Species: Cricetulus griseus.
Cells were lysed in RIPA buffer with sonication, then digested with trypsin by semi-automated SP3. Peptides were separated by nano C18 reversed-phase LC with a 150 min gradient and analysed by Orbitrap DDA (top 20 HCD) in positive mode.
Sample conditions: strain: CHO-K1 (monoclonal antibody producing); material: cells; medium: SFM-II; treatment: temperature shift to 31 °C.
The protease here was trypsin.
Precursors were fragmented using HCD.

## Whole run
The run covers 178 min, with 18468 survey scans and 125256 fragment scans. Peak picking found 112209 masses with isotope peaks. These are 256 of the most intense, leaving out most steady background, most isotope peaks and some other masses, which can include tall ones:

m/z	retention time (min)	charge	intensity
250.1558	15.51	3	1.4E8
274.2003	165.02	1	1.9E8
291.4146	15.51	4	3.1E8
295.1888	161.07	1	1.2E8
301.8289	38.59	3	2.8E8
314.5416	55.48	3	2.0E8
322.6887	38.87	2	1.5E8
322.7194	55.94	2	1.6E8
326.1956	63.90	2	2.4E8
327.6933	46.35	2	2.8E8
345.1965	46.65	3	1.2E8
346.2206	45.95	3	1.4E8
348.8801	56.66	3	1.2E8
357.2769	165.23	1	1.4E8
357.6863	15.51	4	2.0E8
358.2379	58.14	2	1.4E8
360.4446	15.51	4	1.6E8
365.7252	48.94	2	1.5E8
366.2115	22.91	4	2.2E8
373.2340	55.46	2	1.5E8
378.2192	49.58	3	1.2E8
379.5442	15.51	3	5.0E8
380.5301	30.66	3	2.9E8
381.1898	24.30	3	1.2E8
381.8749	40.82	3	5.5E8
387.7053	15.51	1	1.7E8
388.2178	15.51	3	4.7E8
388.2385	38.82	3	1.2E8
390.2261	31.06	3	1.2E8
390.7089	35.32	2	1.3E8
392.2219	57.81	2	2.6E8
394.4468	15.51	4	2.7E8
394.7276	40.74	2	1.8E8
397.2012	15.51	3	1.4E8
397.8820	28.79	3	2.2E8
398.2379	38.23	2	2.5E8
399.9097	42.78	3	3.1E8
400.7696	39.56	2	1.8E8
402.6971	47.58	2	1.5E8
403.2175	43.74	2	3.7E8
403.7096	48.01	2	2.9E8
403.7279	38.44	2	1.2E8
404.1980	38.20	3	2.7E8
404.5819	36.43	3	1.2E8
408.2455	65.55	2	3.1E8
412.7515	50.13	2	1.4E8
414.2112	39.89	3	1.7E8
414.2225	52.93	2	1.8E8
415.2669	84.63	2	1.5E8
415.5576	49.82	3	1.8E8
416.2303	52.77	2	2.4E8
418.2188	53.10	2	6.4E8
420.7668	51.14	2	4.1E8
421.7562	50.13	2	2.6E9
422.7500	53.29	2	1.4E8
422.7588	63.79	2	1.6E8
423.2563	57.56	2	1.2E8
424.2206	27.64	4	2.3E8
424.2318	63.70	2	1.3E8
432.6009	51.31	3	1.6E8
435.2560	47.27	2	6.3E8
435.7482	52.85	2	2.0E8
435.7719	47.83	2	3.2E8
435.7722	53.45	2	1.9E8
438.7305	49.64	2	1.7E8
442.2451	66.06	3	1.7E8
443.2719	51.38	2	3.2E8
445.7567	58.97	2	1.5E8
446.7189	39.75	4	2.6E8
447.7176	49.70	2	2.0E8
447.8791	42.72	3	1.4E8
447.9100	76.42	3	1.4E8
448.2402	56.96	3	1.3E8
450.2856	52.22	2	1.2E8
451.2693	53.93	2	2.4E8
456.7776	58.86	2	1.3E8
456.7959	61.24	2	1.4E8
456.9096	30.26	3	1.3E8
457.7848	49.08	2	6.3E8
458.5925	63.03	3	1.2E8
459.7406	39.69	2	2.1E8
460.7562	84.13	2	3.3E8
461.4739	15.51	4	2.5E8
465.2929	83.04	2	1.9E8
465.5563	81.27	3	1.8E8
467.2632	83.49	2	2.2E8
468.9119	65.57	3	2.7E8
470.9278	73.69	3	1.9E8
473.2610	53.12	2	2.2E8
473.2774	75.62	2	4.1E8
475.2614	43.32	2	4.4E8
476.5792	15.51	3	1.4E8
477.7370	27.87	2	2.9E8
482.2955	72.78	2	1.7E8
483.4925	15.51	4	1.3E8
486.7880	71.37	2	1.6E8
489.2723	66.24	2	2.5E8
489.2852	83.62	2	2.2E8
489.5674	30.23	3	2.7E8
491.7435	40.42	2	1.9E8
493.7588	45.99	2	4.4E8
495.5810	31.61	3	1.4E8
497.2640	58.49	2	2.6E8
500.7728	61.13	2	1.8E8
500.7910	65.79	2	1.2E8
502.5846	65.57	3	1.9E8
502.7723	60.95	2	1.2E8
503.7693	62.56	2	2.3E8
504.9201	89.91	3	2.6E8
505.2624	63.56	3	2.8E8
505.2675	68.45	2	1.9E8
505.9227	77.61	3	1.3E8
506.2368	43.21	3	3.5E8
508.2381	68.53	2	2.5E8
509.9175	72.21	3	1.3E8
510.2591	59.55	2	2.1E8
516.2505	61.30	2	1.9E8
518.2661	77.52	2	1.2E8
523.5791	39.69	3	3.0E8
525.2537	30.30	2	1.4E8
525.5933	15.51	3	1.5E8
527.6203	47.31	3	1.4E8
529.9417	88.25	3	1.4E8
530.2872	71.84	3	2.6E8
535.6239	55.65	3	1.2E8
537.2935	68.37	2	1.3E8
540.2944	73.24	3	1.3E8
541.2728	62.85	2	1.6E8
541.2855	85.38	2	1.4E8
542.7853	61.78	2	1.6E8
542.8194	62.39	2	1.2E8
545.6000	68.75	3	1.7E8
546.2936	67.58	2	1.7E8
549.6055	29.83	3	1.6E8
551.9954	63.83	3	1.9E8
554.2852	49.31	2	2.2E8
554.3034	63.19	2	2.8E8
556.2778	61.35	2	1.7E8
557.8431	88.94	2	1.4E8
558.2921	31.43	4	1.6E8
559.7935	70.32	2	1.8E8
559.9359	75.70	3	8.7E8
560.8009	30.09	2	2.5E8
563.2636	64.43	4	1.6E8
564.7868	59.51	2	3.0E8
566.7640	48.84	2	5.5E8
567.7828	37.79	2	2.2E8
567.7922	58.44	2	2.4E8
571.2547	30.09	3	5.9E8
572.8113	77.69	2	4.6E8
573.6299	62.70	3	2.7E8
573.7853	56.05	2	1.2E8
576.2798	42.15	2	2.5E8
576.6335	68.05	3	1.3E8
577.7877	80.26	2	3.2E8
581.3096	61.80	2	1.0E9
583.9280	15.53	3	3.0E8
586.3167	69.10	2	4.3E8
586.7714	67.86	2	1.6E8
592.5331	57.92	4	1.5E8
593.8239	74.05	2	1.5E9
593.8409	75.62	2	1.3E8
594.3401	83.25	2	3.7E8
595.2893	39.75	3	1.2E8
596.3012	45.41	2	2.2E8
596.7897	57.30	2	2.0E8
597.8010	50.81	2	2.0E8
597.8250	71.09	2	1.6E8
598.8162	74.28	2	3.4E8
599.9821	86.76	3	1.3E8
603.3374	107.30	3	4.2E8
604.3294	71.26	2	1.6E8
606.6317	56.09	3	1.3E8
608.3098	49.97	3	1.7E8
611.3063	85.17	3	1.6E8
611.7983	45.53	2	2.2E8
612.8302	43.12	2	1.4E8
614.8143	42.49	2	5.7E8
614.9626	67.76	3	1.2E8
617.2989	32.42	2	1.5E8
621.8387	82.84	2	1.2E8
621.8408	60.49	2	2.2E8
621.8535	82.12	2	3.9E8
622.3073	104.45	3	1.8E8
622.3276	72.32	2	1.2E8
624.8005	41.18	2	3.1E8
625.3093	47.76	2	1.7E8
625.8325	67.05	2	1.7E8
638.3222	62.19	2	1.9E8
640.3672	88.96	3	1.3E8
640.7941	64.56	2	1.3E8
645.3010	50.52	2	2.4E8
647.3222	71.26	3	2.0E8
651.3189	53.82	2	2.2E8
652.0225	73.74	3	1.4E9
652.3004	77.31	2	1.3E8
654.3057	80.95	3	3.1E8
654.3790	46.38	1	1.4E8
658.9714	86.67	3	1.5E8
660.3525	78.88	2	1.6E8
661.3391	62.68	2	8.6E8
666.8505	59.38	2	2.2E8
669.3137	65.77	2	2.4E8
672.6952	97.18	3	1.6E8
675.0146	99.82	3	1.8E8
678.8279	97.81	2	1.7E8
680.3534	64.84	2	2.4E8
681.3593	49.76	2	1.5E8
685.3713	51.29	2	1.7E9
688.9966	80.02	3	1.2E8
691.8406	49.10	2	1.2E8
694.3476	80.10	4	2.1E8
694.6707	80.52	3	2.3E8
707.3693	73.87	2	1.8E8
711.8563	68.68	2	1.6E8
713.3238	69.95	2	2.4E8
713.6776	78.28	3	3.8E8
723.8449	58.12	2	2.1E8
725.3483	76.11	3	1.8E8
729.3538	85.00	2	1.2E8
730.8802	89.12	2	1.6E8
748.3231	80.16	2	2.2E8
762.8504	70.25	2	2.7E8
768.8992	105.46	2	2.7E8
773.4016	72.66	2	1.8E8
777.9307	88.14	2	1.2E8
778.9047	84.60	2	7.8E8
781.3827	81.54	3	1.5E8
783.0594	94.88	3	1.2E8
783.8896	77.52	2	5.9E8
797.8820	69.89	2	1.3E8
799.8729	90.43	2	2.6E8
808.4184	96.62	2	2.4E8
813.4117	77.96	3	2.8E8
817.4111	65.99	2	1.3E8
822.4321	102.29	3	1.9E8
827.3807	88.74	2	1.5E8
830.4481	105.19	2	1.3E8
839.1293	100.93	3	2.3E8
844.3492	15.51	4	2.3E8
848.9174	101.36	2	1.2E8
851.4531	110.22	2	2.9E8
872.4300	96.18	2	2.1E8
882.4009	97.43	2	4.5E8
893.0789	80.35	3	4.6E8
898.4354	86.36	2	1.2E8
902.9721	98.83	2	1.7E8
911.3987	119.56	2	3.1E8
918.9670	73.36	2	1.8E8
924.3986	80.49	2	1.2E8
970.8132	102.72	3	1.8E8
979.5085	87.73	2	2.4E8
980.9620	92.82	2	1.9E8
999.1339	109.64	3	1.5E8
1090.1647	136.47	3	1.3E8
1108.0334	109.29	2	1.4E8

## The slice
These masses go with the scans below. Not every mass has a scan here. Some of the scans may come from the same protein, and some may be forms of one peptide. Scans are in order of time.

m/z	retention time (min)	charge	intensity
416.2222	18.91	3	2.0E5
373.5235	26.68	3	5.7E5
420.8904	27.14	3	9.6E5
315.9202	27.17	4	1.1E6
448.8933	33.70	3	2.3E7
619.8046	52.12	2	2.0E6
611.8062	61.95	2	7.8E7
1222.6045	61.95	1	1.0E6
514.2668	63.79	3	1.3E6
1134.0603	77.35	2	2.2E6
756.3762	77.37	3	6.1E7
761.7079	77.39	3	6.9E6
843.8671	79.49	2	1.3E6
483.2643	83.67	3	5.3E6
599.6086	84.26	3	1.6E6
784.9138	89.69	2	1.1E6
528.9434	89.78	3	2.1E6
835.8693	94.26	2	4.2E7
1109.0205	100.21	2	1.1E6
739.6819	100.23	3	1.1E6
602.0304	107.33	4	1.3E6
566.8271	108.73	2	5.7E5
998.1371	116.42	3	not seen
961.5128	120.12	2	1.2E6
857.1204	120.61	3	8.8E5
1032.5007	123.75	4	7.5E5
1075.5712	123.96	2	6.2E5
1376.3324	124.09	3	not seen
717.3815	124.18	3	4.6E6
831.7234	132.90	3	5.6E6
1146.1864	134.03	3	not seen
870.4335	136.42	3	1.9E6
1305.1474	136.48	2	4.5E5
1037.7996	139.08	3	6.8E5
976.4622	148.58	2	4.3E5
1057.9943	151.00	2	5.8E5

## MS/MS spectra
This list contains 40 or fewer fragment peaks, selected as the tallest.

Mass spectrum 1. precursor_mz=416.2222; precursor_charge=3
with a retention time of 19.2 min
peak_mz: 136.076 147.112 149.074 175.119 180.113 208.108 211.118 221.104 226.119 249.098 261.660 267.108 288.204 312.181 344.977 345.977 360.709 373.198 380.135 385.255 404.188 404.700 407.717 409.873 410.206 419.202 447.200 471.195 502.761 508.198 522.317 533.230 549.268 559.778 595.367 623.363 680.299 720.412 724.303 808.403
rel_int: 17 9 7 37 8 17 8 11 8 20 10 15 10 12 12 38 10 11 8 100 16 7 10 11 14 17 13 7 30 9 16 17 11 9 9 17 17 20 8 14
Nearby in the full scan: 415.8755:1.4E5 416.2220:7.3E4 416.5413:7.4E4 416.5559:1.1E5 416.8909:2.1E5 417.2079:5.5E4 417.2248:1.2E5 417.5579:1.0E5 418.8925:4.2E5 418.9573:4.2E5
Ranking: {"KNPVKFEGGDR": "99%"}
Annotated peaks:
  175.119 y1
  226.119 b2-NH3
  404.188 y4
  404.700 y7²⁺
  502.761 y9²⁺
  533.230 y5
  559.778 y10²⁺
  680.299 y6

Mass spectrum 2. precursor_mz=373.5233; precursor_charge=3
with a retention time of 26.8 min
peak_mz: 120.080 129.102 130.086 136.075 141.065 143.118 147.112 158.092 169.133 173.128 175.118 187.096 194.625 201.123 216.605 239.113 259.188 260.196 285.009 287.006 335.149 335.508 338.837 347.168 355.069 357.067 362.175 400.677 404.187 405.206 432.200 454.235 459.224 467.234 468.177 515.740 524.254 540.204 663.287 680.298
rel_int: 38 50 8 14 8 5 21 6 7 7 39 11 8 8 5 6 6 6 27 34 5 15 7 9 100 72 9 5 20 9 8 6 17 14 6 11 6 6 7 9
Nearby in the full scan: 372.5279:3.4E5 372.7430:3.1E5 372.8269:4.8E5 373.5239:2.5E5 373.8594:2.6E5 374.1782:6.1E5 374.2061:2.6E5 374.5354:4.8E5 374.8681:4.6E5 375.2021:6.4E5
Relative to scan 1, this peptide measures about 128.10 Da lighter. Shared peaks include scan 1's y1, y4 and y6.
Ranking: {"NPVKFEGGDR": "99%"}
Annotated peaks:
  120.080 imm(F)
  158.092 y1-NH3
  175.118 y1
  335.508 y9³⁺
  347.168 y3
  404.187 y4
  454.235 y8²⁺
  680.298 y6

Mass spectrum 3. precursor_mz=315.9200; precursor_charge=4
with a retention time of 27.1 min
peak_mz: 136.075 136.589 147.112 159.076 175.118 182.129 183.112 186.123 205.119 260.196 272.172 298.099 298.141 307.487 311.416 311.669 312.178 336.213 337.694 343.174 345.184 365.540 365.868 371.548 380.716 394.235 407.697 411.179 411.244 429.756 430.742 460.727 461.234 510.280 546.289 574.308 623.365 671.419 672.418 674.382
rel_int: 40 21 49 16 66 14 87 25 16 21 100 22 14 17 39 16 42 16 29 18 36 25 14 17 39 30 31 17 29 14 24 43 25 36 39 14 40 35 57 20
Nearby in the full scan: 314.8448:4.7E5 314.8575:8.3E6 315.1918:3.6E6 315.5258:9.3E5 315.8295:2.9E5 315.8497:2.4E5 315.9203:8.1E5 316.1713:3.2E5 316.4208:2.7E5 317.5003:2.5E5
Ranking: {"QVLC[+57.0215]HLTHPR": "99%"}
Annotated peaks:
  136.589 y2²⁺
  175.118 y1
  205.119 y3²⁺
  272.172 y2
  307.487 y7³⁺
  311.416 p-H2O⁴⁺
  311.669 p-NH3⁴⁺
  345.184 y8³⁺
  380.716 y6²⁺
  411.179 LC[+57.0215]H internal
  460.727 y7²⁺
  510.280 y4
  623.365 y5

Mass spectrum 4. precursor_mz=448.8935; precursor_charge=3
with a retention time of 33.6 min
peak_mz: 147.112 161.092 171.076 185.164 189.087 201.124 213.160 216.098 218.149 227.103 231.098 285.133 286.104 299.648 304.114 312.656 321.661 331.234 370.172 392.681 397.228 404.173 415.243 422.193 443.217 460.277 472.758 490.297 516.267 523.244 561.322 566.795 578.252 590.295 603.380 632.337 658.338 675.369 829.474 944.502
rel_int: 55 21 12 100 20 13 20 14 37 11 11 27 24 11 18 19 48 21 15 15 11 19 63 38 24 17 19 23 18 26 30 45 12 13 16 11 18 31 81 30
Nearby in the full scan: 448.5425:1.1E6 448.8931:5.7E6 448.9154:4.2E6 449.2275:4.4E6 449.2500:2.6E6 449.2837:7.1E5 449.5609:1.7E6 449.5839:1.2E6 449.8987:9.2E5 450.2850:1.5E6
Ranking: {"FHHTFNTEIAK": "99%"}
Annotated peaks:
  147.112 y1
  201.124 y2-NH3
  218.149 y2
  285.133 b2
  331.234 y3
  392.681 b6²⁺
  422.193 b3
  443.217 p-NH3³⁺
  460.277 y4
  523.244 b4
  561.322 y5
  590.295 y10-H2O²⁺
  658.338 y6-NH3
  675.369 y6
Likely interfering peptide: LVTSDPEINTKK (3+), giving b2 213.160, y4 490.297, b5 516.267, y5 603.380, y7 829.474, y8 944.502

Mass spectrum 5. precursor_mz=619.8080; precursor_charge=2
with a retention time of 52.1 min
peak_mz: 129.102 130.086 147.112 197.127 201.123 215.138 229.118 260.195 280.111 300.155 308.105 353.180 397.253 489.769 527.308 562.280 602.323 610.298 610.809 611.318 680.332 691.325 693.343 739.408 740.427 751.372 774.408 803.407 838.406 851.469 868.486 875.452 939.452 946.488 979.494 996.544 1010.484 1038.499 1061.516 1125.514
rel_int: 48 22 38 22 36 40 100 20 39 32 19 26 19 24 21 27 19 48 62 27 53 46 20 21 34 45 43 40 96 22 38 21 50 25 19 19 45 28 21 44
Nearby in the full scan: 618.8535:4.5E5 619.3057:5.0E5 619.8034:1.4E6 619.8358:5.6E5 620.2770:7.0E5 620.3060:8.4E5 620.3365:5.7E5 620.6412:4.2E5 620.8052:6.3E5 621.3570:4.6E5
Ranking: {"IDATSASM[+15.9949]LASR": "90%"}
Annotated peaks:
  201.123 a2
  229.118 b2
  300.155 b3
  680.332 y6
  751.372 y7
  774.408 y8-CH4SO
  838.406 y8
  875.452 y9-CH4SO
  939.452 y9
  946.488 y10-CH4SO
  1010.484 y10
  1061.516 y11-CH4SO
  1125.514 y11

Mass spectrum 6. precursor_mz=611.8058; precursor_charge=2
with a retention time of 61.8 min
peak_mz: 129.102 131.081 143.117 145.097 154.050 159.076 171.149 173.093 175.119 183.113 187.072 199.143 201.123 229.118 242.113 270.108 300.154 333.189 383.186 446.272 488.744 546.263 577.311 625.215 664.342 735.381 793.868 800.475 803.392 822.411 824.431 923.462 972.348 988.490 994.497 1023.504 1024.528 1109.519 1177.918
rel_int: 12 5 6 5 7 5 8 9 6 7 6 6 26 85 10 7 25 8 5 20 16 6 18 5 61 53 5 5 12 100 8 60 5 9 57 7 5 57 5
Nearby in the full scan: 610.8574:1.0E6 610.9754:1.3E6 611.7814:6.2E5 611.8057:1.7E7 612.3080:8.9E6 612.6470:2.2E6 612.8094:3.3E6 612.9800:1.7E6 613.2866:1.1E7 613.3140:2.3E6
Against scan 5, the neutral mass is about 16.00 Da lighter. The peaks in common include scan 5's b2 and b3. Moved by the same mass: that scan's y6 to 664.342, y7 to 735.381, y8 to 822.411, y9 to 923.462, y10 to 994.497.
Ranking: {"IDATSASMLASR": "99%"}
Annotated peaks:
  131.081 SA-CO internal
  145.097 AT-CO internal
  159.076 SA internal
  173.093 AT internal
  175.119 y1
  187.072 DA internal
  201.123 a2
  229.118 b2
  300.154 b3
  333.189 y3
  383.186 b4-H2O
  446.272 y4
  488.744 y10-H2O²⁺
  546.263 y11-H2O²⁺
  577.311 y5
  664.342 y6
  735.381 y7
  822.411 y8
  923.462 y9
  994.497 y10
  1109.519 y11

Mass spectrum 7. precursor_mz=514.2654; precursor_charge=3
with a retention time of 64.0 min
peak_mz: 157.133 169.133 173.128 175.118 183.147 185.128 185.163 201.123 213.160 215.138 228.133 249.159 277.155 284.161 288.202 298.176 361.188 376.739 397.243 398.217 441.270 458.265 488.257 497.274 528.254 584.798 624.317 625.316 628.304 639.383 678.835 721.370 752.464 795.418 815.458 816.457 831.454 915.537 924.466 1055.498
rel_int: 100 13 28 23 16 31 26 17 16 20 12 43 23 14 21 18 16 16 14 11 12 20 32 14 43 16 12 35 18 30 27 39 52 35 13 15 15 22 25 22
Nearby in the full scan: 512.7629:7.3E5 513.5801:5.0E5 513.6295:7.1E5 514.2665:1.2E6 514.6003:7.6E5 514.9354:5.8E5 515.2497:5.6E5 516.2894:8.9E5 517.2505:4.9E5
Ranking: {"ALTSIMEGLHGQQR": "99%"}
Annotated peaks:
  157.133 a2
  173.128 SI-CO internal
  175.118 y1
  185.128 b2
  201.123 SI internal
  215.138 LT internal
  361.188 y6-NH3²⁺
  398.217 y7²⁺
  488.257 y4
  528.254 y9²⁺
  584.798 y10²⁺
  625.316 y5
  628.304 y11²⁺
  678.835 y12²⁺
  721.370 y6-NH3
  795.418 y7
  924.466 y8
  1055.498 y9

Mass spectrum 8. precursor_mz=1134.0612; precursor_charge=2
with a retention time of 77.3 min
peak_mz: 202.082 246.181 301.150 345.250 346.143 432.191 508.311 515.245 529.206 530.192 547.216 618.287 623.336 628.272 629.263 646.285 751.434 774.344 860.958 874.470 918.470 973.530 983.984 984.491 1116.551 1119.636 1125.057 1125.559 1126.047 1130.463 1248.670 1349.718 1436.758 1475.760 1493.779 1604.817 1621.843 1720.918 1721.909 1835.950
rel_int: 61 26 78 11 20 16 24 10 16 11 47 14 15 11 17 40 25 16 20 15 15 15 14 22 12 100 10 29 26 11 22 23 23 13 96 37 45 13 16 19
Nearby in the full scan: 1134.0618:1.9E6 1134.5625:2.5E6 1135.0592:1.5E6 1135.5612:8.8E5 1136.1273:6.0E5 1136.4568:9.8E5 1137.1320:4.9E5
Ranking: {"SNVMDVQGSTEPSAIKDYVVK": "99%"}
Annotated peaks:
  202.082 b2
  246.181 y2
  301.150 b3
  345.250 y3
  346.143 VMD internal
  432.191 b4
  508.311 y4
  529.206 b5-H2O
  530.192 b5-NH3
  547.216 b5
  618.287 a6
  623.336 y5
  628.272 b6-H2O
  629.263 b6-NH3
  646.285 b6
  751.434 y6
  774.344 b7
  860.958 y16²⁺
  918.470 y17²⁺
  983.984 y18²⁺
  984.491 y18²⁺ isotope
  1119.636 y10
  1125.057 p-H2O²⁺
  1248.670 y11
  1349.718 y12
  1436.758 y13
  1475.760 y14-H2O
  1493.779 y14
  1604.817 y15-NH3
  1621.843 y15
  1720.918 y16
  1721.909 y16 isotope

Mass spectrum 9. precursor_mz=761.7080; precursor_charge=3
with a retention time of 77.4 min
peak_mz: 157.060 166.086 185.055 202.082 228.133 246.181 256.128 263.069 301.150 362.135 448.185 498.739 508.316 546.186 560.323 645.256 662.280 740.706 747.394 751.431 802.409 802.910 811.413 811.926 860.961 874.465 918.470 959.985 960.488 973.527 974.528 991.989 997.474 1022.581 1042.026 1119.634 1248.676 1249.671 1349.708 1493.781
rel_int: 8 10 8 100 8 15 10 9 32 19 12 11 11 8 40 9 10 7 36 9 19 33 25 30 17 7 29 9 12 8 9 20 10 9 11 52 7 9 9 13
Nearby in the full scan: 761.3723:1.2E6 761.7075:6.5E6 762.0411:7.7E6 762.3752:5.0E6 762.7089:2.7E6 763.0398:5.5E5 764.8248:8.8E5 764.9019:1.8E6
Compared with scan 8, this peptide measures about 15.99 Da heavier. Recurring here: that scan's y2, y4, y6, y10, y11, y14, y16²⁺ and y17²⁺. Shifted by that mass, divided by the ion's charge: scan 8's b4 to 448.185, b6 to 662.280, y18²⁺ to 991.989.
Ranking: {"SNVM[+15.9949]DVQGSTEPSAIKDYVVK": "99%"}
Annotated peaks:
  185.055 b2-NH3
  202.082 b2
  228.133 VQ internal
  246.181 y2
  256.128 PSA internal
  263.069 M[+15.9949]D internal
  301.150 b3
  362.135 VM[+15.9949]D internal
  448.185 b4
  508.316 y4
  546.186 b5-NH3
  560.323 y10²⁺
  645.256 b6-NH3
  662.280 b6
  747.394 y14²⁺
  751.431 y6
  802.409 y15-H2O²⁺
  802.910 y15-NH3²⁺
  811.413 y15²⁺
  860.961 y16²⁺
  918.470 y17²⁺
  959.985 y18-CH4SO²⁺
  960.488 y18-CH4SO²⁺ isotope
  991.989 y18²⁺
  1022.581 y9
  1119.634 y10
  1248.676 y11
  1249.671 y11 isotope
  1493.781 y14

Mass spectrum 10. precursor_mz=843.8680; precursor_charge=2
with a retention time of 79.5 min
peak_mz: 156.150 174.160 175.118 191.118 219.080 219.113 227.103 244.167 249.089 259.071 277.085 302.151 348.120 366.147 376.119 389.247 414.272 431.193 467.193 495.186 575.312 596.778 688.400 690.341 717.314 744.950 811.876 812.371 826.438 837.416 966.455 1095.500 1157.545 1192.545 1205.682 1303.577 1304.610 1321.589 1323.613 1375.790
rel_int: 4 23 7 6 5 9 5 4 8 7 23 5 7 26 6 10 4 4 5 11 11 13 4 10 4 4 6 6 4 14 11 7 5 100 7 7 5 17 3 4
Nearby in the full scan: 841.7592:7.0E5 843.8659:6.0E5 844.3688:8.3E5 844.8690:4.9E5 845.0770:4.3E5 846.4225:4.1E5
Ranking: {"FAM[+15.9949]EPEEFDADTLR": "99%"}
Annotated peaks:
  175.118 y1
  191.118 a2
  219.080 AM[+15.9949] internal
  219.113 b2
  227.103 EP internal
  249.089 M[+15.9949]E-CO internal
  277.085 M[+15.9949]E internal
  302.151 b3-CH4SO
  348.120 AM[+15.9949]E internal
  366.147 b3
  389.247 y3
  431.193 b4-CH4SO
  467.193 a4
  495.186 b4
  575.312 y5
  596.778 y10²⁺
  690.341 y6
  837.416 y7
  966.455 y8
  1095.500 y9
  1192.545 y10
  1303.577 y11-H2O
  1321.589 y11

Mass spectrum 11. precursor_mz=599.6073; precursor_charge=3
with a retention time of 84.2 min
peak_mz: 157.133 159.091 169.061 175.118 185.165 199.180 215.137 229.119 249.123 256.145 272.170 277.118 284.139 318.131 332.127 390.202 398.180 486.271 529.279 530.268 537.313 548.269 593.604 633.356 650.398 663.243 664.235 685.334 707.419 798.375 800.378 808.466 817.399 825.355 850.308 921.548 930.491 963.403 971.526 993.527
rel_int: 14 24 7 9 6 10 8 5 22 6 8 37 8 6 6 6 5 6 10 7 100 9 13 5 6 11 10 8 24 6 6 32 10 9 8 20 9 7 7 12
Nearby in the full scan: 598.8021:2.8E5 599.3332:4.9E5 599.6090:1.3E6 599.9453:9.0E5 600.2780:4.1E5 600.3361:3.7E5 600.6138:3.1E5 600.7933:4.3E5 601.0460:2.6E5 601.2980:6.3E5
Ranking: {"QGEDNHWIC[+57.0215]KPWNL": "60%", "something else": "40%"}
Annotated peaks:
  159.091 imm(W)
  169.061 b2-NH3
  229.119 y2-NH3
  332.127 b6-H2O²⁺
  398.180 PWN internal
  529.279 y4
  593.604 p-H2O³⁺
  663.243 b6-H2O
  664.235 b6-NH3
  800.378 y6-NH3
  817.399 y6
  850.308 b7-NH3
  930.491 y7
  963.403 b8-NH3

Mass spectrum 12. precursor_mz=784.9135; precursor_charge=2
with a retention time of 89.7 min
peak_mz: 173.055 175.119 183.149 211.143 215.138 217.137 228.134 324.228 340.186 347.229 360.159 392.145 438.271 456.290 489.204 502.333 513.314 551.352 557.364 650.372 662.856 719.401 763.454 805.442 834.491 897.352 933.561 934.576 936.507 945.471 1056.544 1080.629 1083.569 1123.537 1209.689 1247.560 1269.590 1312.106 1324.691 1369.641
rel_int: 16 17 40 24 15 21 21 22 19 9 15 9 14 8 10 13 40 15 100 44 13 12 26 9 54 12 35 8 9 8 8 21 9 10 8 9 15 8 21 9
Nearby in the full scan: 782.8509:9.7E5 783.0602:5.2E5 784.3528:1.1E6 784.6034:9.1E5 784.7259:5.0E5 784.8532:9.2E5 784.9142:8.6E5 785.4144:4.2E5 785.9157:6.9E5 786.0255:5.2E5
Ranking: {"MLDEFVALHGPALR": "99%"}
Annotated peaks:
  175.119 y1
  217.137 a2
  360.159 b3
  392.145 DEF internal
  456.290 y4
  489.204 b4
  513.314 y5
  650.372 y6
  662.856 y12²⁺
  719.401 y13²⁺
  763.454 y7
  834.491 y8
  933.561 y9
  1080.629 y10
  1209.689 y11
  1324.691 y12

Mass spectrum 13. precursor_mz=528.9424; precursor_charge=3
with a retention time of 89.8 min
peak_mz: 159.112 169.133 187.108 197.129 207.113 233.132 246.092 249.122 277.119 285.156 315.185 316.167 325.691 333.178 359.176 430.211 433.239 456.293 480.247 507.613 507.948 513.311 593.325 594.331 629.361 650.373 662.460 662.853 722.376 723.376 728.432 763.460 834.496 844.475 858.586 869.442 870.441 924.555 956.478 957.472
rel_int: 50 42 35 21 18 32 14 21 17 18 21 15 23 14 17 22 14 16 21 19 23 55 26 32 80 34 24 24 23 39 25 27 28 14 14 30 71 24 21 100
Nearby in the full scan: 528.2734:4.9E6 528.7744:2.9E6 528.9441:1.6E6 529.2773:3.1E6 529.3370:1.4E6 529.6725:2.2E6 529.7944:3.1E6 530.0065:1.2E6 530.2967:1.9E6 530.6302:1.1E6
Against scan 12, the neutral mass is about 15.99 Da heavier. Recurring here: that scan's y4, y5, y6, y7, y8 and y12²⁺.
Ranking: {"M[+15.9949]LDEFVALHGPALR": "90%"}
Annotated peaks:
  197.129 b2-CH4SO
  233.132 a2
  325.691 y6²⁺
  456.293 y4
  507.613 p-CH4SO³⁺
  507.948 p-CH4SO³⁺ isotope
  513.311 y5
  650.373 y6
  662.853 y12²⁺
  763.460 y7
  834.496 y8
Likely interfering peptide: VSFELFADK (2+), giving b2 187.108, y3 333.178, y4 480.247, y6 722.376, b6 723.376, y7 869.442, y8 956.478

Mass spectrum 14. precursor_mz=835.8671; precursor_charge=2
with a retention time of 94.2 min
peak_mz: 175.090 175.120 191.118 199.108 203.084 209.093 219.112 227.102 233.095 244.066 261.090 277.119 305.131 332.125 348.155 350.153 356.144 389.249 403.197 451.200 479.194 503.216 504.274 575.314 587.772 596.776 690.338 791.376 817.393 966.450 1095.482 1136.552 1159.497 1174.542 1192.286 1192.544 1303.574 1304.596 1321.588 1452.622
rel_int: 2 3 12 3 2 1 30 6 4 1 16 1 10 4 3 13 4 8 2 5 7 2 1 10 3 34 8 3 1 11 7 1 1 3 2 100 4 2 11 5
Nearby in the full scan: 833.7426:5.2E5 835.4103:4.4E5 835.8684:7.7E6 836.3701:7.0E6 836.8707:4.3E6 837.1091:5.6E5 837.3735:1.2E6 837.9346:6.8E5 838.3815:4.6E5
Compared with scan 10, this peptide measures about 16.00 Da lighter. Shared peaks include that scan's y3, y5, y6, y8, y9, y10, y10²⁺ and y11. Moved by the same mass: that scan's b3 to 350.153, b4 to 479.194.
Ranking: {"FAMEPEEFDADTLR": "99%"}
Annotated peaks:
  175.090 AM-CO internal
  175.120 y1
  191.118 a2
  199.108 EP-CO internal
  203.084 AM internal
  209.093 EP-H2O internal
  219.112 b2
  227.102 EP internal
  233.095 ME-CO internal
  261.090 ME internal
  277.119 EF internal
  332.125 AME internal
  350.153 b3
  356.144 EPE internal
  389.249 y3
  451.200 a4
  479.194 b4
  503.216 PEEF internal
  504.274 y4
  575.314 y5
  587.772 y10-H2O²⁺
  596.776 y10²⁺
  690.338 y6
  966.450 y8
  1095.482 y9
  1174.542 y10-H2O
  1192.544 y10
  1303.574 y11-H2O
  1321.588 y11
  1452.622 y12

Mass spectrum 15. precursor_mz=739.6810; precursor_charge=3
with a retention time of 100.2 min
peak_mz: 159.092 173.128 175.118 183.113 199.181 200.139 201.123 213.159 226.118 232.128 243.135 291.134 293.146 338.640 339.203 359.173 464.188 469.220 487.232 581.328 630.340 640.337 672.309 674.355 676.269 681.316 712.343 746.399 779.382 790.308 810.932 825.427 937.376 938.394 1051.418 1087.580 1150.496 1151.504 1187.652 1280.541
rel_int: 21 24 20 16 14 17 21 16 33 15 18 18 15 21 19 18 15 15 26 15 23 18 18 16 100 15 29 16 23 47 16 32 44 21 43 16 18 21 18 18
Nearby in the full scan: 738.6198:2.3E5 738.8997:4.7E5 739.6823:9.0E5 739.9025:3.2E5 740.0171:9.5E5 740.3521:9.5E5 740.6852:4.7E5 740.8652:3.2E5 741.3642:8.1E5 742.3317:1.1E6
Ranking: {"QVMQPQILEVNFNPDC[+57.0215]ER": "99%"}
Annotated peaks:
  175.118 y1
  200.139 a2
  226.118 QP internal
  243.135 LE internal
  338.640 y5²⁺
  339.203 PQI internal
  359.173 b3
  464.188 y3
  469.220 b4-H2O
  487.232 b4
  581.328 PQILE internal
  676.269 y5
  712.343 b6
  790.308 y6
  825.427 b7
  937.376 y7
  1051.418 y8
  1150.496 y9
  1151.504 y9 isotope

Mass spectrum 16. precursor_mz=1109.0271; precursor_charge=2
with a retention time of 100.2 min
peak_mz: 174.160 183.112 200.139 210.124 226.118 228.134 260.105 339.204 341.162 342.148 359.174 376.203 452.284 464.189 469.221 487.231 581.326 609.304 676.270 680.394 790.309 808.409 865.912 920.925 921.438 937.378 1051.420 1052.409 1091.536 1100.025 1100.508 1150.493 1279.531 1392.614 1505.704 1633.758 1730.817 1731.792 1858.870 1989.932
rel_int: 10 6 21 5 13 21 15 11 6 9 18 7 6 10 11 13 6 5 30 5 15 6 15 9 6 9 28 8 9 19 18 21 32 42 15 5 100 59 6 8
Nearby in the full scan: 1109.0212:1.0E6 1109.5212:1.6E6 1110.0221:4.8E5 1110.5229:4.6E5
The same neutral mass as scan 15, at another charge and at about the same time. Shared peaks include that scan's b3, b4, y3, y5, y6, y7, y8 and y9.
Ranking: {"QVMQPQILEVNFNPDC[+57.0215]ER": "99%"}
Annotated peaks:
  200.139 a2
  210.124 b2-H2O
  226.118 QP internal
  228.134 b2
  260.105 MQ internal
  339.204 PQI internal
  341.162 b3-H2O
  342.148 b3-NH3
  359.174 b3
  452.284 PQIL internal
  464.189 y3
  469.221 b4-H2O
  487.231 b4
  581.326 PQILE internal
  676.270 y5
  680.394 PQILEV internal
  790.309 y6
  808.409 b7-NH3
  865.912 y14²⁺
  920.925 y15-H2O²⁺
  921.438 y15-NH3²⁺
  937.378 y7
  1051.420 y8
  1100.025 p-H2O²⁺
  1100.508 p-NH3²⁺
  1150.493 y9
  1279.531 y10
  1392.614 y11
  1505.704 y12
  1633.758 y13
  1730.817 y14
  1858.870 y15
  1989.932 y16

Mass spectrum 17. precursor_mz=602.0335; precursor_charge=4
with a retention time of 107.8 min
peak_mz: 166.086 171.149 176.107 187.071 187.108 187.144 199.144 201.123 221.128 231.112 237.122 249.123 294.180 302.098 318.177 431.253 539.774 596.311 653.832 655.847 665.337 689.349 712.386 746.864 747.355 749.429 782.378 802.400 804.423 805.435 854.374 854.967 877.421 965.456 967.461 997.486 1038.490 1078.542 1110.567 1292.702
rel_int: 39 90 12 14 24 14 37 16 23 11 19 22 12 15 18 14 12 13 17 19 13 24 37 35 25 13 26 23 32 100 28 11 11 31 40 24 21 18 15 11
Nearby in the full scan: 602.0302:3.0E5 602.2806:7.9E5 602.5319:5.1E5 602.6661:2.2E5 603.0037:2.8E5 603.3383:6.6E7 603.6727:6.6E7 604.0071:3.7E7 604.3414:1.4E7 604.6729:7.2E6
Ranking: {"FTFTESEADADILYHFSHFK": "99%"}
Annotated peaks:
  221.128 a2
  231.112 b2-H2O
  249.123 b2
  294.180 y2
  302.098 DAD internal
  539.774 y8²⁺
  596.311 y9²⁺
  653.832 y10²⁺
  665.337 y5
  689.349 y11²⁺
  746.864 y12²⁺
  782.378 y13²⁺
  802.400 y6
  965.456 y7
  1078.542 y8

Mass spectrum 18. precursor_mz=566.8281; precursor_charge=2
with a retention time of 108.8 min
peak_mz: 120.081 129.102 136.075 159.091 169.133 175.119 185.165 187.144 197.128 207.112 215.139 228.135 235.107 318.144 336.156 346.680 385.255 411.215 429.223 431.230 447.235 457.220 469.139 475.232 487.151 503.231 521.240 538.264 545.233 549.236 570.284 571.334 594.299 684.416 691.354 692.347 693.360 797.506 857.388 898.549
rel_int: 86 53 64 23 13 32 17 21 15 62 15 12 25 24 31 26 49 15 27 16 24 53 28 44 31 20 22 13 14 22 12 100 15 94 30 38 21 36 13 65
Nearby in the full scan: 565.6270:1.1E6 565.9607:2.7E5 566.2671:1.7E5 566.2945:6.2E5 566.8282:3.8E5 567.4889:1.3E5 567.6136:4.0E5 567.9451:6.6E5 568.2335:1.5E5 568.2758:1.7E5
Ranking: {"AYTLLWPLR": "99%"}
Annotated peaks:
  136.075 imm(Y)
  159.091 imm(W)
  175.119 y1
  187.144 TL-CO internal
  197.128 TL-H2O internal
  207.112 a2
  215.139 TL internal
  235.107 b2
  318.144 b3-H2O
  336.156 b3
  385.255 y3
  431.230 b4-H2O
  571.334 y4
  684.416 y5
  797.506 y6
  898.549 y7

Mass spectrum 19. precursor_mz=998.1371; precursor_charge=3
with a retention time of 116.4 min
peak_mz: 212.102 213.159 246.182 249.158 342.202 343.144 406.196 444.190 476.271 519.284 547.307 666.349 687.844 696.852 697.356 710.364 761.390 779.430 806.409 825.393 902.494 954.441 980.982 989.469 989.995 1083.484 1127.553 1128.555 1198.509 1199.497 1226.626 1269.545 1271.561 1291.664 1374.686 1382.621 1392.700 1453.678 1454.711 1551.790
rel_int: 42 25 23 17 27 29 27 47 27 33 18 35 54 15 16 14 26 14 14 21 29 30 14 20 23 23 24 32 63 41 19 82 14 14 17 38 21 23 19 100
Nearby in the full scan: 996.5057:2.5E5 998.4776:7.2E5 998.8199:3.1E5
Ranking: {"VLEVAKDFPEYTFAIADEEDYATEVK": "90%"}
Annotated peaks:
  213.159 b2
  246.182 y2
  342.202 b3
  476.271 y4
  547.307 y5
  687.844 b12-H2O²⁺
  696.852 b12²⁺
  697.356 b12²⁺ isotope
  710.364 y6
  761.390 b13-H2O²⁺
  825.393 y7
  902.494 b8
  954.441 y8
  1083.484 y9
  1198.509 y10
  1269.545 y11
  1291.664 b11
  1374.686 b12-H2O
  1382.621 y12
  1392.700 b12
  1453.678 y13

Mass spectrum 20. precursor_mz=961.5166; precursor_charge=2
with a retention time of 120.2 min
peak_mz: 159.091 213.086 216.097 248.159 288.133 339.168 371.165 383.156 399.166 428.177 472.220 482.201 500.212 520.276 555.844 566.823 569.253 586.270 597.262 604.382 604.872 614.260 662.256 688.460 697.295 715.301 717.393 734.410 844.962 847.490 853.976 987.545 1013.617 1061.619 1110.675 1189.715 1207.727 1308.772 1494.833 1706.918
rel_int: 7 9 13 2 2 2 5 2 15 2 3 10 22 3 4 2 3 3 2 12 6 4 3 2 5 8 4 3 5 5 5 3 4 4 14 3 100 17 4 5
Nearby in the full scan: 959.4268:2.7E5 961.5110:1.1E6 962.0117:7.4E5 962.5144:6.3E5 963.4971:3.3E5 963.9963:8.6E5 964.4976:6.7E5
Ranking: {"SQPDWTPPPEVTLLLTK": "99%"}
Annotated peaks:
  159.091 imm(W)
  213.086 PD internal
  216.097 b2
  248.159 y2
  288.133 WT internal
  399.166 PDW internal
  428.177 b4
  500.212 PDWT internal
  520.276 PPPEV internal
  555.844 y10²⁺
  597.262 PDWTP internal
  614.260 b5
  688.460 y6
  697.295 b6-H2O
  715.301 b6
  844.962 y15-H2O²⁺
  853.976 y15²⁺
  1013.617 y9
  1110.675 y10
  1189.715 y11-H2O
  1207.727 y11
  1308.772 y12
  1494.833 y13
  1706.918 y15

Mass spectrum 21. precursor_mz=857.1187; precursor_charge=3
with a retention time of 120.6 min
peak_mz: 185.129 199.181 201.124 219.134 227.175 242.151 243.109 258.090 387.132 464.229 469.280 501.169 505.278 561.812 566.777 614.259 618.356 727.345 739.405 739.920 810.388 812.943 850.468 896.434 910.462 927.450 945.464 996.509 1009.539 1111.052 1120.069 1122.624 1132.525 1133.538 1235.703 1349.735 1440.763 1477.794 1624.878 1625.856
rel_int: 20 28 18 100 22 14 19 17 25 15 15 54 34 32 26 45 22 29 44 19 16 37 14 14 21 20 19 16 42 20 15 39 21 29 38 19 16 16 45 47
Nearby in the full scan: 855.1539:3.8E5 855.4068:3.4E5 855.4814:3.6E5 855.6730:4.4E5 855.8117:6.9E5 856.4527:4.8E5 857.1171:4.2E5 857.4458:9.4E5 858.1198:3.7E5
Ranking: {"ALSQERPQVLLNQFPC[+57.0215]ENLLTV": "90%"}
Annotated peaks:
  185.129 b2
  199.181 LL-CO internal
  201.124 y2-H2O
  219.134 y2
  227.175 LL internal
  243.109 NQ internal
  258.090 PC[+57.0215] internal
  387.132 PC[+57.0215]E internal
  505.278 b9²⁺
  561.812 b10²⁺
  614.259 PC[+57.0215]ENL internal
  618.356 b11²⁺
  727.345 PC[+57.0215]ENLL internal
  739.405 b13²⁺
  812.943 b14²⁺
  910.462 b8
  927.450 y8-H2O
  945.464 y8
  1009.539 b9
  1111.052 b19-NH3²⁺
  1122.624 b10
  1235.703 b11
  1349.735 b12
  1477.794 b13
  1624.878 b14

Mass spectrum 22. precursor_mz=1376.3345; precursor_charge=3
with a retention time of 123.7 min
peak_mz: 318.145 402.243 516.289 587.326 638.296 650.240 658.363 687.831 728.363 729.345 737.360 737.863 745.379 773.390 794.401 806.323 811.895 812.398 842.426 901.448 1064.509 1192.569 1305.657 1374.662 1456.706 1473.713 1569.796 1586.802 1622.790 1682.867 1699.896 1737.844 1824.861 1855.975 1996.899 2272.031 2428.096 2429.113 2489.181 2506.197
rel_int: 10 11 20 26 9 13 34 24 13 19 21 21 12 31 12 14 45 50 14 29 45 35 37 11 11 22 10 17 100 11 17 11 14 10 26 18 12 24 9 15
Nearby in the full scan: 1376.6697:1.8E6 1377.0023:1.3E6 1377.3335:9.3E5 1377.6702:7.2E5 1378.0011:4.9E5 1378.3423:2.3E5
Ranking: {"QVQEFLKDGDDVVIIGVFQGDSDPGYLQYQDAANNLR": "99%"}
Annotated peaks:
  318.145 PGY internal
  402.243 y3
  516.289 y4
  587.326 y5
  638.296 b11²⁺
  658.363 y6
  687.831 b12²⁺
  728.363 b6-NH3
  737.360 b13²⁺
  737.863 b13²⁺ isotope
  745.379 b6
  773.390 y7
  811.895 y14²⁺
  812.398 y14²⁺ isotope
  901.448 y8
  1064.509 y9
  1192.569 y10
  1305.657 y11
  1374.662 b12
  1456.706 b13-NH3
  1473.713 b13
  1569.796 b14-NH3
  1586.802 b14
  1622.790 y14
  1682.867 b15-NH3
  1699.896 b15
  1824.861 y16
  1855.975 b17
  1996.899 y18
  2272.031 y20
  2428.096 y22
  2429.113 y22 isotope

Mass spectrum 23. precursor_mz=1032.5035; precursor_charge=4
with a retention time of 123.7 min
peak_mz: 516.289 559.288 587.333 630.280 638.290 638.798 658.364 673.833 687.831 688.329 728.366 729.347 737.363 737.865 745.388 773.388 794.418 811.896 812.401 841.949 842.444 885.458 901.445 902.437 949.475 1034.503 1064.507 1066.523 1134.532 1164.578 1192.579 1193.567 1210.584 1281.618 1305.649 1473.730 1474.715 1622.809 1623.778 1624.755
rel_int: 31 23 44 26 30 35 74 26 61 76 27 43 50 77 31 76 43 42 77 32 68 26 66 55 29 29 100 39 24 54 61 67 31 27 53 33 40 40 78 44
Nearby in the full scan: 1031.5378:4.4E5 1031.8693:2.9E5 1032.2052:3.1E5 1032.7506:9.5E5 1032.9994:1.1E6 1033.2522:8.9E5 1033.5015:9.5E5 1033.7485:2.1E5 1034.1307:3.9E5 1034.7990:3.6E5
The same neutral mass as scan 22, at another charge and at about the same time. The peaks in common include that scan's y6, y7, y8, y9, y10, y11, y14 and y14²⁺.
Ranking: {"QVQEFLKDGDDVVIIGVFQGDSDPGYLQYQDAANNLR": "90%"}
Annotated peaks:
  516.289 y4
  559.288 PGYLQ internal
  587.333 y5
  638.290 b11²⁺
  658.364 y6
  687.831 b12²⁺
  688.329 b12²⁺ isotope
  728.366 b6-NH3
  737.363 b13²⁺
  737.865 b13²⁺ isotope
  745.388 b6
  773.388 y7
  811.896 y14²⁺
  812.401 y14²⁺ isotope
  841.949 b15-NH3²⁺
  901.445 y8
  1064.507 y9
  1192.579 y10
  1305.649 y11
  1473.730 b13
  1622.809 y14

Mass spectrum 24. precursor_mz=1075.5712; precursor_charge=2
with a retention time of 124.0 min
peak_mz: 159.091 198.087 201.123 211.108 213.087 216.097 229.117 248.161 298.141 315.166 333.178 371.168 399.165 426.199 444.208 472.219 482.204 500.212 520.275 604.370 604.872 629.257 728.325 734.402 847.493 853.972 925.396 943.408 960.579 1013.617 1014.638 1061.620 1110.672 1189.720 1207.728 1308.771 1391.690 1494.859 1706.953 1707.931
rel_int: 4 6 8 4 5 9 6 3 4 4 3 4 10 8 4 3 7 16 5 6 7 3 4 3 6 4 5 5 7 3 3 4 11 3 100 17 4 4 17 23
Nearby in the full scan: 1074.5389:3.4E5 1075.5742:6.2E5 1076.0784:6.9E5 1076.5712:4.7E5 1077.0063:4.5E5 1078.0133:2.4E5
Relative to scan 20, this peptide measures about 228.11 Da heavier. Shared peaks include that scan's y2, y9, y10, y11, y12, y13, y15 and y15²⁺. Moved by the same mass: that scan's b2 to 444.208 (b4 here), b6 to 943.408 (b8 here).
Ranking: {"EVSQPDWTPPPEVTLLLTK": "90%"}
Annotated peaks:
  159.091 imm(W)
  198.087 SQ-H2O internal
  201.123 a2
  211.108 b2-H2O
  213.087 PD internal
  216.097 SQ internal
  229.117 b2
  248.161 y2
  298.141 b3-H2O
  315.166 VSQ internal
  399.165 PDW internal
  426.199 b4-H2O
  444.208 b4
  500.212 PDWT internal
  520.275 PPPEV internal
  604.370 y11²⁺
  604.872 y11²⁺ isotope
  853.972 y15²⁺
  925.396 b8-H2O
  943.408 b8
  1013.617 y9
  1110.672 y10
  1189.720 y11-H2O
  1207.728 y11
  1308.771 y12
  1494.859 y13
  1706.953 y15

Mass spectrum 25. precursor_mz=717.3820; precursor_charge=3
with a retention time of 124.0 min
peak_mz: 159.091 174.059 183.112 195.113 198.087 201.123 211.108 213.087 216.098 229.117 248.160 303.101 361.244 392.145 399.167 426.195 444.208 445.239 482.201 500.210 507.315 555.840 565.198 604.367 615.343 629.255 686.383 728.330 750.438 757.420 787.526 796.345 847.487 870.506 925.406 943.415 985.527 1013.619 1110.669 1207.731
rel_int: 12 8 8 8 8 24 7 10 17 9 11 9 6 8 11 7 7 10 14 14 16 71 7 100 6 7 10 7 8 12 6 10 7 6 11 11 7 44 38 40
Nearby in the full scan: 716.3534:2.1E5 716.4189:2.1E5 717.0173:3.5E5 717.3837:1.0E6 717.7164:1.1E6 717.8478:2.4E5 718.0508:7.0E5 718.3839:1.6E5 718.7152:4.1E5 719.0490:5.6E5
Same neutral mass as scan 24, in a different charge state and at about the same time. Recurring here: scan 24's b2, b4, b8, y2, y9, y10, y11 and y11²⁺.
Ranking: {"EVSQPDWTPPPEVTLLLTK": "90%"}
Annotated peaks:
  159.091 imm(W)
  195.113 PP internal
  198.087 SQ-H2O internal
  201.123 a2
  211.108 b2-H2O
  213.087 PD internal
  216.098 SQ internal
  229.117 b2
  248.160 y2
  361.244 y3
  399.167 PDW internal
  426.195 b4-H2O
  444.208 b4
  500.210 PDWT internal
  507.315 y9²⁺
  555.840 y10²⁺
  604.367 y11²⁺
  787.526 y7
  925.406 b8-H2O
  943.415 b8
  1013.619 y9
  1110.669 y10
  1207.731 y11

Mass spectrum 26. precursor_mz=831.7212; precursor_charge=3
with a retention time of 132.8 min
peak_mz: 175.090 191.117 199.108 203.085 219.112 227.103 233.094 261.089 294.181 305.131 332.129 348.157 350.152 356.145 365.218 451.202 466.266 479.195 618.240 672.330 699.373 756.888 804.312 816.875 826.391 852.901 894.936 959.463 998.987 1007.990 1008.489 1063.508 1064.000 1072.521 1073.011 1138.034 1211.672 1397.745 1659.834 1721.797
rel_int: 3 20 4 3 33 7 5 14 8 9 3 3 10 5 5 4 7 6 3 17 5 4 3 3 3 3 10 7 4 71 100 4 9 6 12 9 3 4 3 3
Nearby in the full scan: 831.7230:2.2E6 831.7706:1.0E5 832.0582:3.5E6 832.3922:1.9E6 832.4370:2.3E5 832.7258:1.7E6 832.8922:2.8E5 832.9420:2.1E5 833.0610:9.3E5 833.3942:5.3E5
Compared with scan 14, this peptide measures about 822.42 Da heavier. The peaks in common include that scan's b2, b3 and b4. Shifted by that mass, divided by the ion's charge: that scan's y3 to 1211.672 (y10 here), y5 to 1397.745 (y12 here), y10²⁺ to 1007.990 (y17²⁺ here).
Ranking: {"FAMEPEEFDADTLREFVTAFK": "99%"}
Annotated peaks:
  175.090 AM-CO internal
  191.117 a2
  199.108 EP-CO internal
  203.085 AM internal
  219.112 b2
  227.103 EP internal
  233.094 ME-CO internal
  261.089 ME internal
  294.181 y2
  332.129 AME internal
  350.152 b3
  356.145 EPE internal
  365.218 y3
  451.202 a4
  466.266 y4
  479.195 b4
  618.240 PEEFD internal
  699.373 y12²⁺
  756.888 y13²⁺
  894.936 y15²⁺
  959.463 y16²⁺
  998.987 y17-H2O²⁺
  1007.990 y17²⁺
  1008.489 y17²⁺ isotope
  1063.508 y18-H2O²⁺
  1064.000 y18-NH3²⁺
  1138.034 y19²⁺
  1211.672 y10
  1397.745 y12
  1659.834 y14

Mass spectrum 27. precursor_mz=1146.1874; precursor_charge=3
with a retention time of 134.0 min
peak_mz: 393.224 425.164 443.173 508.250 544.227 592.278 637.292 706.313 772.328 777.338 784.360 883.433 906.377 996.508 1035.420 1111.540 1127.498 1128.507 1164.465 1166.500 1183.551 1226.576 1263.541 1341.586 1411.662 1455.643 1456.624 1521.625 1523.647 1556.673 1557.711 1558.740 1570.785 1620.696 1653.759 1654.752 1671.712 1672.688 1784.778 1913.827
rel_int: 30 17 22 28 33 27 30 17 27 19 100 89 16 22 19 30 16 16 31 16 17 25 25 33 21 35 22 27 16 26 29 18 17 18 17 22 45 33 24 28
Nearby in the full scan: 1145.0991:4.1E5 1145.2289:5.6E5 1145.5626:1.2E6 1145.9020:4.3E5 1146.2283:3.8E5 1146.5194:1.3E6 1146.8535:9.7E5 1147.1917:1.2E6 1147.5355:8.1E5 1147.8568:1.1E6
Ranking: {"LEHEVFDAGELFGIMQVEEVEEEAEDEASR": "90%"}
Annotated peaks:
  706.313 y6
  777.338 y7
  906.377 y8
  1035.420 y9
  1127.498 b10
  1128.507 b10 isotope
  1164.465 y10
  1263.541 y11
  1341.586 y24²⁺
  1455.643 y26-H2O²⁺
  1521.625 y13
  1620.696 y14

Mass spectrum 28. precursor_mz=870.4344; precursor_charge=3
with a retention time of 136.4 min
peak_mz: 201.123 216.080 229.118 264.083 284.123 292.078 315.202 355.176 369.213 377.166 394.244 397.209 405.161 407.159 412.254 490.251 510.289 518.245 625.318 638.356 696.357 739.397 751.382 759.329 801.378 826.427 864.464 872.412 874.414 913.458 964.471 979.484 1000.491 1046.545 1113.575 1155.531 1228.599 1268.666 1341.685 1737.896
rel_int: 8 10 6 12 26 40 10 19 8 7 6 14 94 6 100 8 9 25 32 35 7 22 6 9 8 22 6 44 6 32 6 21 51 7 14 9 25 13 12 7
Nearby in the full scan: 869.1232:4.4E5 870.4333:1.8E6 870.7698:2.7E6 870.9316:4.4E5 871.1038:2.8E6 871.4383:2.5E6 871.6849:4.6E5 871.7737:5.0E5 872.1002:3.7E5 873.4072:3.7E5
Ranking: {"C[+57.0215]MLLPWAPADLLDLSSSTPEPPAK": "99%"}
Annotated peaks:
  201.123 y2-NH3
  229.118 DL internal
  264.083 a2
  284.123 PAD internal
  292.078 b2
  315.202 y3
  355.176 PWA internal
  377.166 a3
  394.244 y4-H2O
  397.209 PADL internal
  405.161 b3
  412.254 y4
  490.251 a4
  510.289 PADLL internal
  518.245 b4
  625.318 PADLLD internal
  739.397 y7
  801.378 b6
  826.427 y8
  872.412 b7
  913.458 y9
  1000.491 y10
  1113.575 y11
  1155.531 b10
  1228.599 y12
  1341.685 y13
  1737.896 y17

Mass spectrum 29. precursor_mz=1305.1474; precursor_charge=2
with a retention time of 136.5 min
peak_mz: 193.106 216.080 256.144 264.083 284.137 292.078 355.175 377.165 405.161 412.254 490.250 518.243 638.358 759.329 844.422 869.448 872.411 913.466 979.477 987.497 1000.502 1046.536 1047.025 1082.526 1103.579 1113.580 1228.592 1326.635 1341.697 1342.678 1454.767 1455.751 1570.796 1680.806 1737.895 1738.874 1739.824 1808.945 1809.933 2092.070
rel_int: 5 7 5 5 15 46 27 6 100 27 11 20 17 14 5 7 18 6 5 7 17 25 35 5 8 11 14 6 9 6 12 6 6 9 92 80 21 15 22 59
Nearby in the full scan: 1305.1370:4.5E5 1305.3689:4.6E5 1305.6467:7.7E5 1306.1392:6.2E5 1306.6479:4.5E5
The same neutral mass as scan 28, at another charge and at about the same time. Recurring here: that scan's b7, y4, y9, y10, y11, y12, y13 and y17.
Ranking: {"C[+57.0215]MLLPWAPADLLDLSSSTPEPPAK": "99%"}
Annotated peaks:
  256.144 PW-CO internal
  264.083 a2
  284.137 PW internal
  292.078 b2
  355.175 PWA internal
  377.165 a3
  405.161 b3
  412.254 y4
  490.250 a4
  518.243 b4
  638.358 y6
  844.422 a7
  869.448 y17²⁺
  872.411 b7
  913.466 y9
  1000.502 y10
  1046.536 y20²⁺
  1113.580 y11
  1228.592 y12
  1341.697 y13
  1454.767 y14
  1737.895 y17
  1808.945 y18
  2092.070 y20

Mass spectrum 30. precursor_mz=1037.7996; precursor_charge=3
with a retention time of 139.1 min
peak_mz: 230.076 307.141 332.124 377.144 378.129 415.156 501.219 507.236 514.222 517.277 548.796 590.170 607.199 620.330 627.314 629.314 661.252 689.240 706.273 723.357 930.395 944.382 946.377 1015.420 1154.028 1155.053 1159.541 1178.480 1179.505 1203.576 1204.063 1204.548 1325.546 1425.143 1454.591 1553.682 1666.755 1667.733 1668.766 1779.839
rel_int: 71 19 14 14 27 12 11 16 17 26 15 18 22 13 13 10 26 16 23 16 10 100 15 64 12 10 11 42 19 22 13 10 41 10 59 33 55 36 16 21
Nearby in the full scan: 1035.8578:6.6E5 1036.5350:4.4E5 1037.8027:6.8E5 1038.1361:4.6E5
Ranking: {"DNFDDVVNNADIILVEFYAPWC[+57.0215]GHC[+57.0215]K": "99%"}
Annotated peaks:
  230.076 b2
  307.141 y2
  377.144 b3
  378.129 FDD internal
  415.156 NNAD internal
  501.219 y4
  590.170 b5-NH3
  607.199 b5
  661.252 y5
  689.240 b6-NH3
  706.273 b6
  944.382 y7
  1015.420 y8
  1154.028 y19²⁺
  1178.480 y9
  1203.576 y20²⁺
  1325.546 y10
  1454.591 y11
  1553.682 y12
  1666.755 y13
  1779.839 y14

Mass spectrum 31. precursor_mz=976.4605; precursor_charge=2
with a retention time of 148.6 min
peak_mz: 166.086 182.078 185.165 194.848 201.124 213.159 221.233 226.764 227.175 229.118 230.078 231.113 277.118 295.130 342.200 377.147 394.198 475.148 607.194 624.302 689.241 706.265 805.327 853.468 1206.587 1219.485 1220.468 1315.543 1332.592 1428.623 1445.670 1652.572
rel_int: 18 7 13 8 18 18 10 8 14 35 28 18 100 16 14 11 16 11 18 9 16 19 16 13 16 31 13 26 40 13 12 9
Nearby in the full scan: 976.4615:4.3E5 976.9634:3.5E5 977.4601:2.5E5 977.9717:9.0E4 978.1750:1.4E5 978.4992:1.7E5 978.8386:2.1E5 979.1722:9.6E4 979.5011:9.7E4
Against scan 30, this peptide measures about 1159.47 Da lighter. Recurring here: scan 30's b2, b3, b5 and b6.
Ranking: {"DNFDDVVNNADIILVEF": "99%"}
Annotated peaks:
  166.086 y1
  185.165 LV-CO internal
  201.124 DI-CO internal
  213.159 LV internal
  227.175 II internal
  229.118 DI internal
  230.078 b2
  277.118 y2-H2O
  295.130 y2
  342.200 DII internal
  377.147 b3
  394.198 y3
  475.148 b4-NH3
  607.194 b5
  689.241 b6-NH3
  706.265 b6
  805.327 b7
  1219.485 b11
  1315.543 b12-NH3
  1332.592 b12
  1428.623 b13-NH3
  1445.670 b13

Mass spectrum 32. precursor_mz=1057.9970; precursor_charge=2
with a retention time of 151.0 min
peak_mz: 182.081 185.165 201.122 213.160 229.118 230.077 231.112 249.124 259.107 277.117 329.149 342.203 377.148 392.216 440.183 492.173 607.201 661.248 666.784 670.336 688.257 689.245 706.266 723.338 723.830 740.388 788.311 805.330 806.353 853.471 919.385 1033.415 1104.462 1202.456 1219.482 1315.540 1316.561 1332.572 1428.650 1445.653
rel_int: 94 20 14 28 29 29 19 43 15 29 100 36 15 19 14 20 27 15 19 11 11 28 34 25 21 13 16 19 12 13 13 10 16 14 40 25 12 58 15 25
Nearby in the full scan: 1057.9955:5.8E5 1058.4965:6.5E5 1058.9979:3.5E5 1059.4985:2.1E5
Against scan 31, the neutral mass is about 163.07 Da heavier. Shared peaks include that scan's b2, b3, b5, b6, b7, b11, b12 and b13.
Ranking: {"DNFDDVVNNADIILVEFY": "99%"}
Annotated peaks:
  182.081 y1
  185.165 LV-CO internal
  201.122 DI-CO internal
  213.160 LV internal
  229.118 DI internal
  230.077 b2
  249.124 EF-CO internal
  259.107 EF-H2O internal
  277.117 EF internal
  329.149 y2
  342.203 DII internal
  377.148 b3
  440.183 y3-H2O
  492.173 b4
  607.201 b5
  670.336 y5
  688.257 b6-H2O
  689.245 b6-NH3
  706.266 b6
  788.311 b7-NH3
  805.330 b7
  919.385 b8
  1033.415 b9
  1104.462 b10
  1202.456 b11-NH3
  1219.482 b11
  1315.540 b12-NH3
  1332.572 b12
  1428.650 b13-NH3
  1445.653 b13

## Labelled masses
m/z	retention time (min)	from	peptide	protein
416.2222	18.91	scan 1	KNPVKFEGGDR	Protein disulfide-isomerase (A0A061HWS2)
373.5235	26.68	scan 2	NPVKFEGGDR	Protein disulfide-isomerase (A0A061HWS2)
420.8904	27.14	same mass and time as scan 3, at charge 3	QVLC[+57.0215]HLTHPR	Ttll12
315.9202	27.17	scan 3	QVLC[+57.0215]HLTHPR	Ttll12
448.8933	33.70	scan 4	FHHTFNTEIAK	Protein disulfide-isomerase (A0A061HWS2)
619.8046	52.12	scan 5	IDATSASM[+15.9949]LASR	Protein disulfide-isomerase (A0A061HWS2)
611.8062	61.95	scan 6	IDATSASMLASR	Protein disulfide-isomerase (A0A061HWS2)
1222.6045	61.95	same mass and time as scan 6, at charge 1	IDATSASMLASR	Protein disulfide-isomerase (A0A061HWS2)
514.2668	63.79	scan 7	ALTSIMEGLHGQQR	Ttll12
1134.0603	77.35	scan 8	SNVMDVQGSTEPSAIKDYVVK	Protein disulfide-isomerase (A0A061HWS2)
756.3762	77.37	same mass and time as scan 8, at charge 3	SNVMDVQGSTEPSAIKDYVVK	Protein disulfide-isomerase (A0A061HWS2)
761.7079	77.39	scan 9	SNVM[+15.9949]DVQGSTEPSAIKDYVVK	Protein disulfide-isomerase (A0A061HWS2)
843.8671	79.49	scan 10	FAM[+15.9949]EPEEFDADTLR	Protein disulfide-isomerase (A0A061HWS2)
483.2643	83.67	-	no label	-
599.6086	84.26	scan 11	QGEDNHWIC[+57.0215]KPWNL (uncertain)	Ttll12, if the peptide is right
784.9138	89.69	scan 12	MLDEFVALHGPALR	Ttll12
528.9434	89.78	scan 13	M[+15.9949]LDEFVALHGPALR	Ttll12
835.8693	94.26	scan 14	FAMEPEEFDADTLR	Protein disulfide-isomerase (A0A061HWS2)
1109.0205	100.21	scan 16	QVMQPQILEVNFNPDC[+57.0215]ER	Ttll12
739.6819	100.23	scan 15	QVMQPQILEVNFNPDC[+57.0215]ER	Ttll12
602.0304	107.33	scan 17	FTFTESEADADILYHFSHFK	Ttll12
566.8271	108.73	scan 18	AYTLLWPLR	Ttll12
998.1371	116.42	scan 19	VLEVAKDFPEYTFAIADEEDYATEVK	Protein disulfide-isomerase (A0A061HWS2)
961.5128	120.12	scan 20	SQPDWTPPPEVTLLLTK	Protein disulfide-isomerase (A0A061HWS2)
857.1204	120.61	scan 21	ALSQERPQVLLNQFPC[+57.0215]ENLLTV	Ttll12
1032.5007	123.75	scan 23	QVQEFLKDGDDVVIIGVFQGDSDPGYLQYQDAANNLR	Protein disulfide-isomerase (A0A061HWS2)
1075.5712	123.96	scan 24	EVSQPDWTPPPEVTLLLTK	Protein disulfide-isomerase (A0A061HWS2)
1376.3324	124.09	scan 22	QVQEFLKDGDDVVIIGVFQGDSDPGYLQYQDAANNLR	Protein disulfide-isomerase (A0A061HWS2)
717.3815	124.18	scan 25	EVSQPDWTPPPEVTLLLTK	Protein disulfide-isomerase (A0A061HWS2)
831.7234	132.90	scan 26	FAMEPEEFDADTLREFVTAFK	Protein disulfide-isomerase (A0A061HWS2)
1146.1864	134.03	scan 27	LEHEVFDAGELFGIMQVEEVEEEAEDEASR	Ttll12
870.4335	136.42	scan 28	C[+57.0215]MLLPWAPADLLDLSSSTPEPPAK	Ttll12
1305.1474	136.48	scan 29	C[+57.0215]MLLPWAPADLLDLSSSTPEPPAK	Ttll12
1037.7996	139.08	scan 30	DNFDDVVNNADIILVEFYAPWC[+57.0215]GHC[+57.0215]K	Protein disulfide-isomerase (A0A061HWS2)
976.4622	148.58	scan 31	DNFDDVVNNADIILVEF	Protein disulfide-isomerase (A0A061HWS2)
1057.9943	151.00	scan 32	DNFDDVVNNADIILVEFY	Protein disulfide-isomerase (A0A061HWS2)

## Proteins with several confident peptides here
- Scans 1, 2, 4, 5, 6, 8, 9, 10, 14, 19, 20, 22, 23, 24, 25, 26, 30, 31 and 32: 14 peptides of Protein disulfide-isomerase (H671_8g19557, A0A061HWS2). These scans cover residues 845-856, 891-935, 1020-1056, 1061-1071, 1096-1116, 1163-1188, 1211-1231 and 1337-1347 of its 1370 residues.
- Scans 3, 7, 12, 13, 15, 16, 17, 18, 21, 27, 28 and 29: 9 peptides of Tubulin tyrosine ligase-like family, member 12 (Ttll12, G3HXU0). These scans cover residues 11-24, 37-50, 66-95, 233-241, 265-288, 324-353, 357-378 and 608-625 of its 655 residues. Scan 11 may belong here too.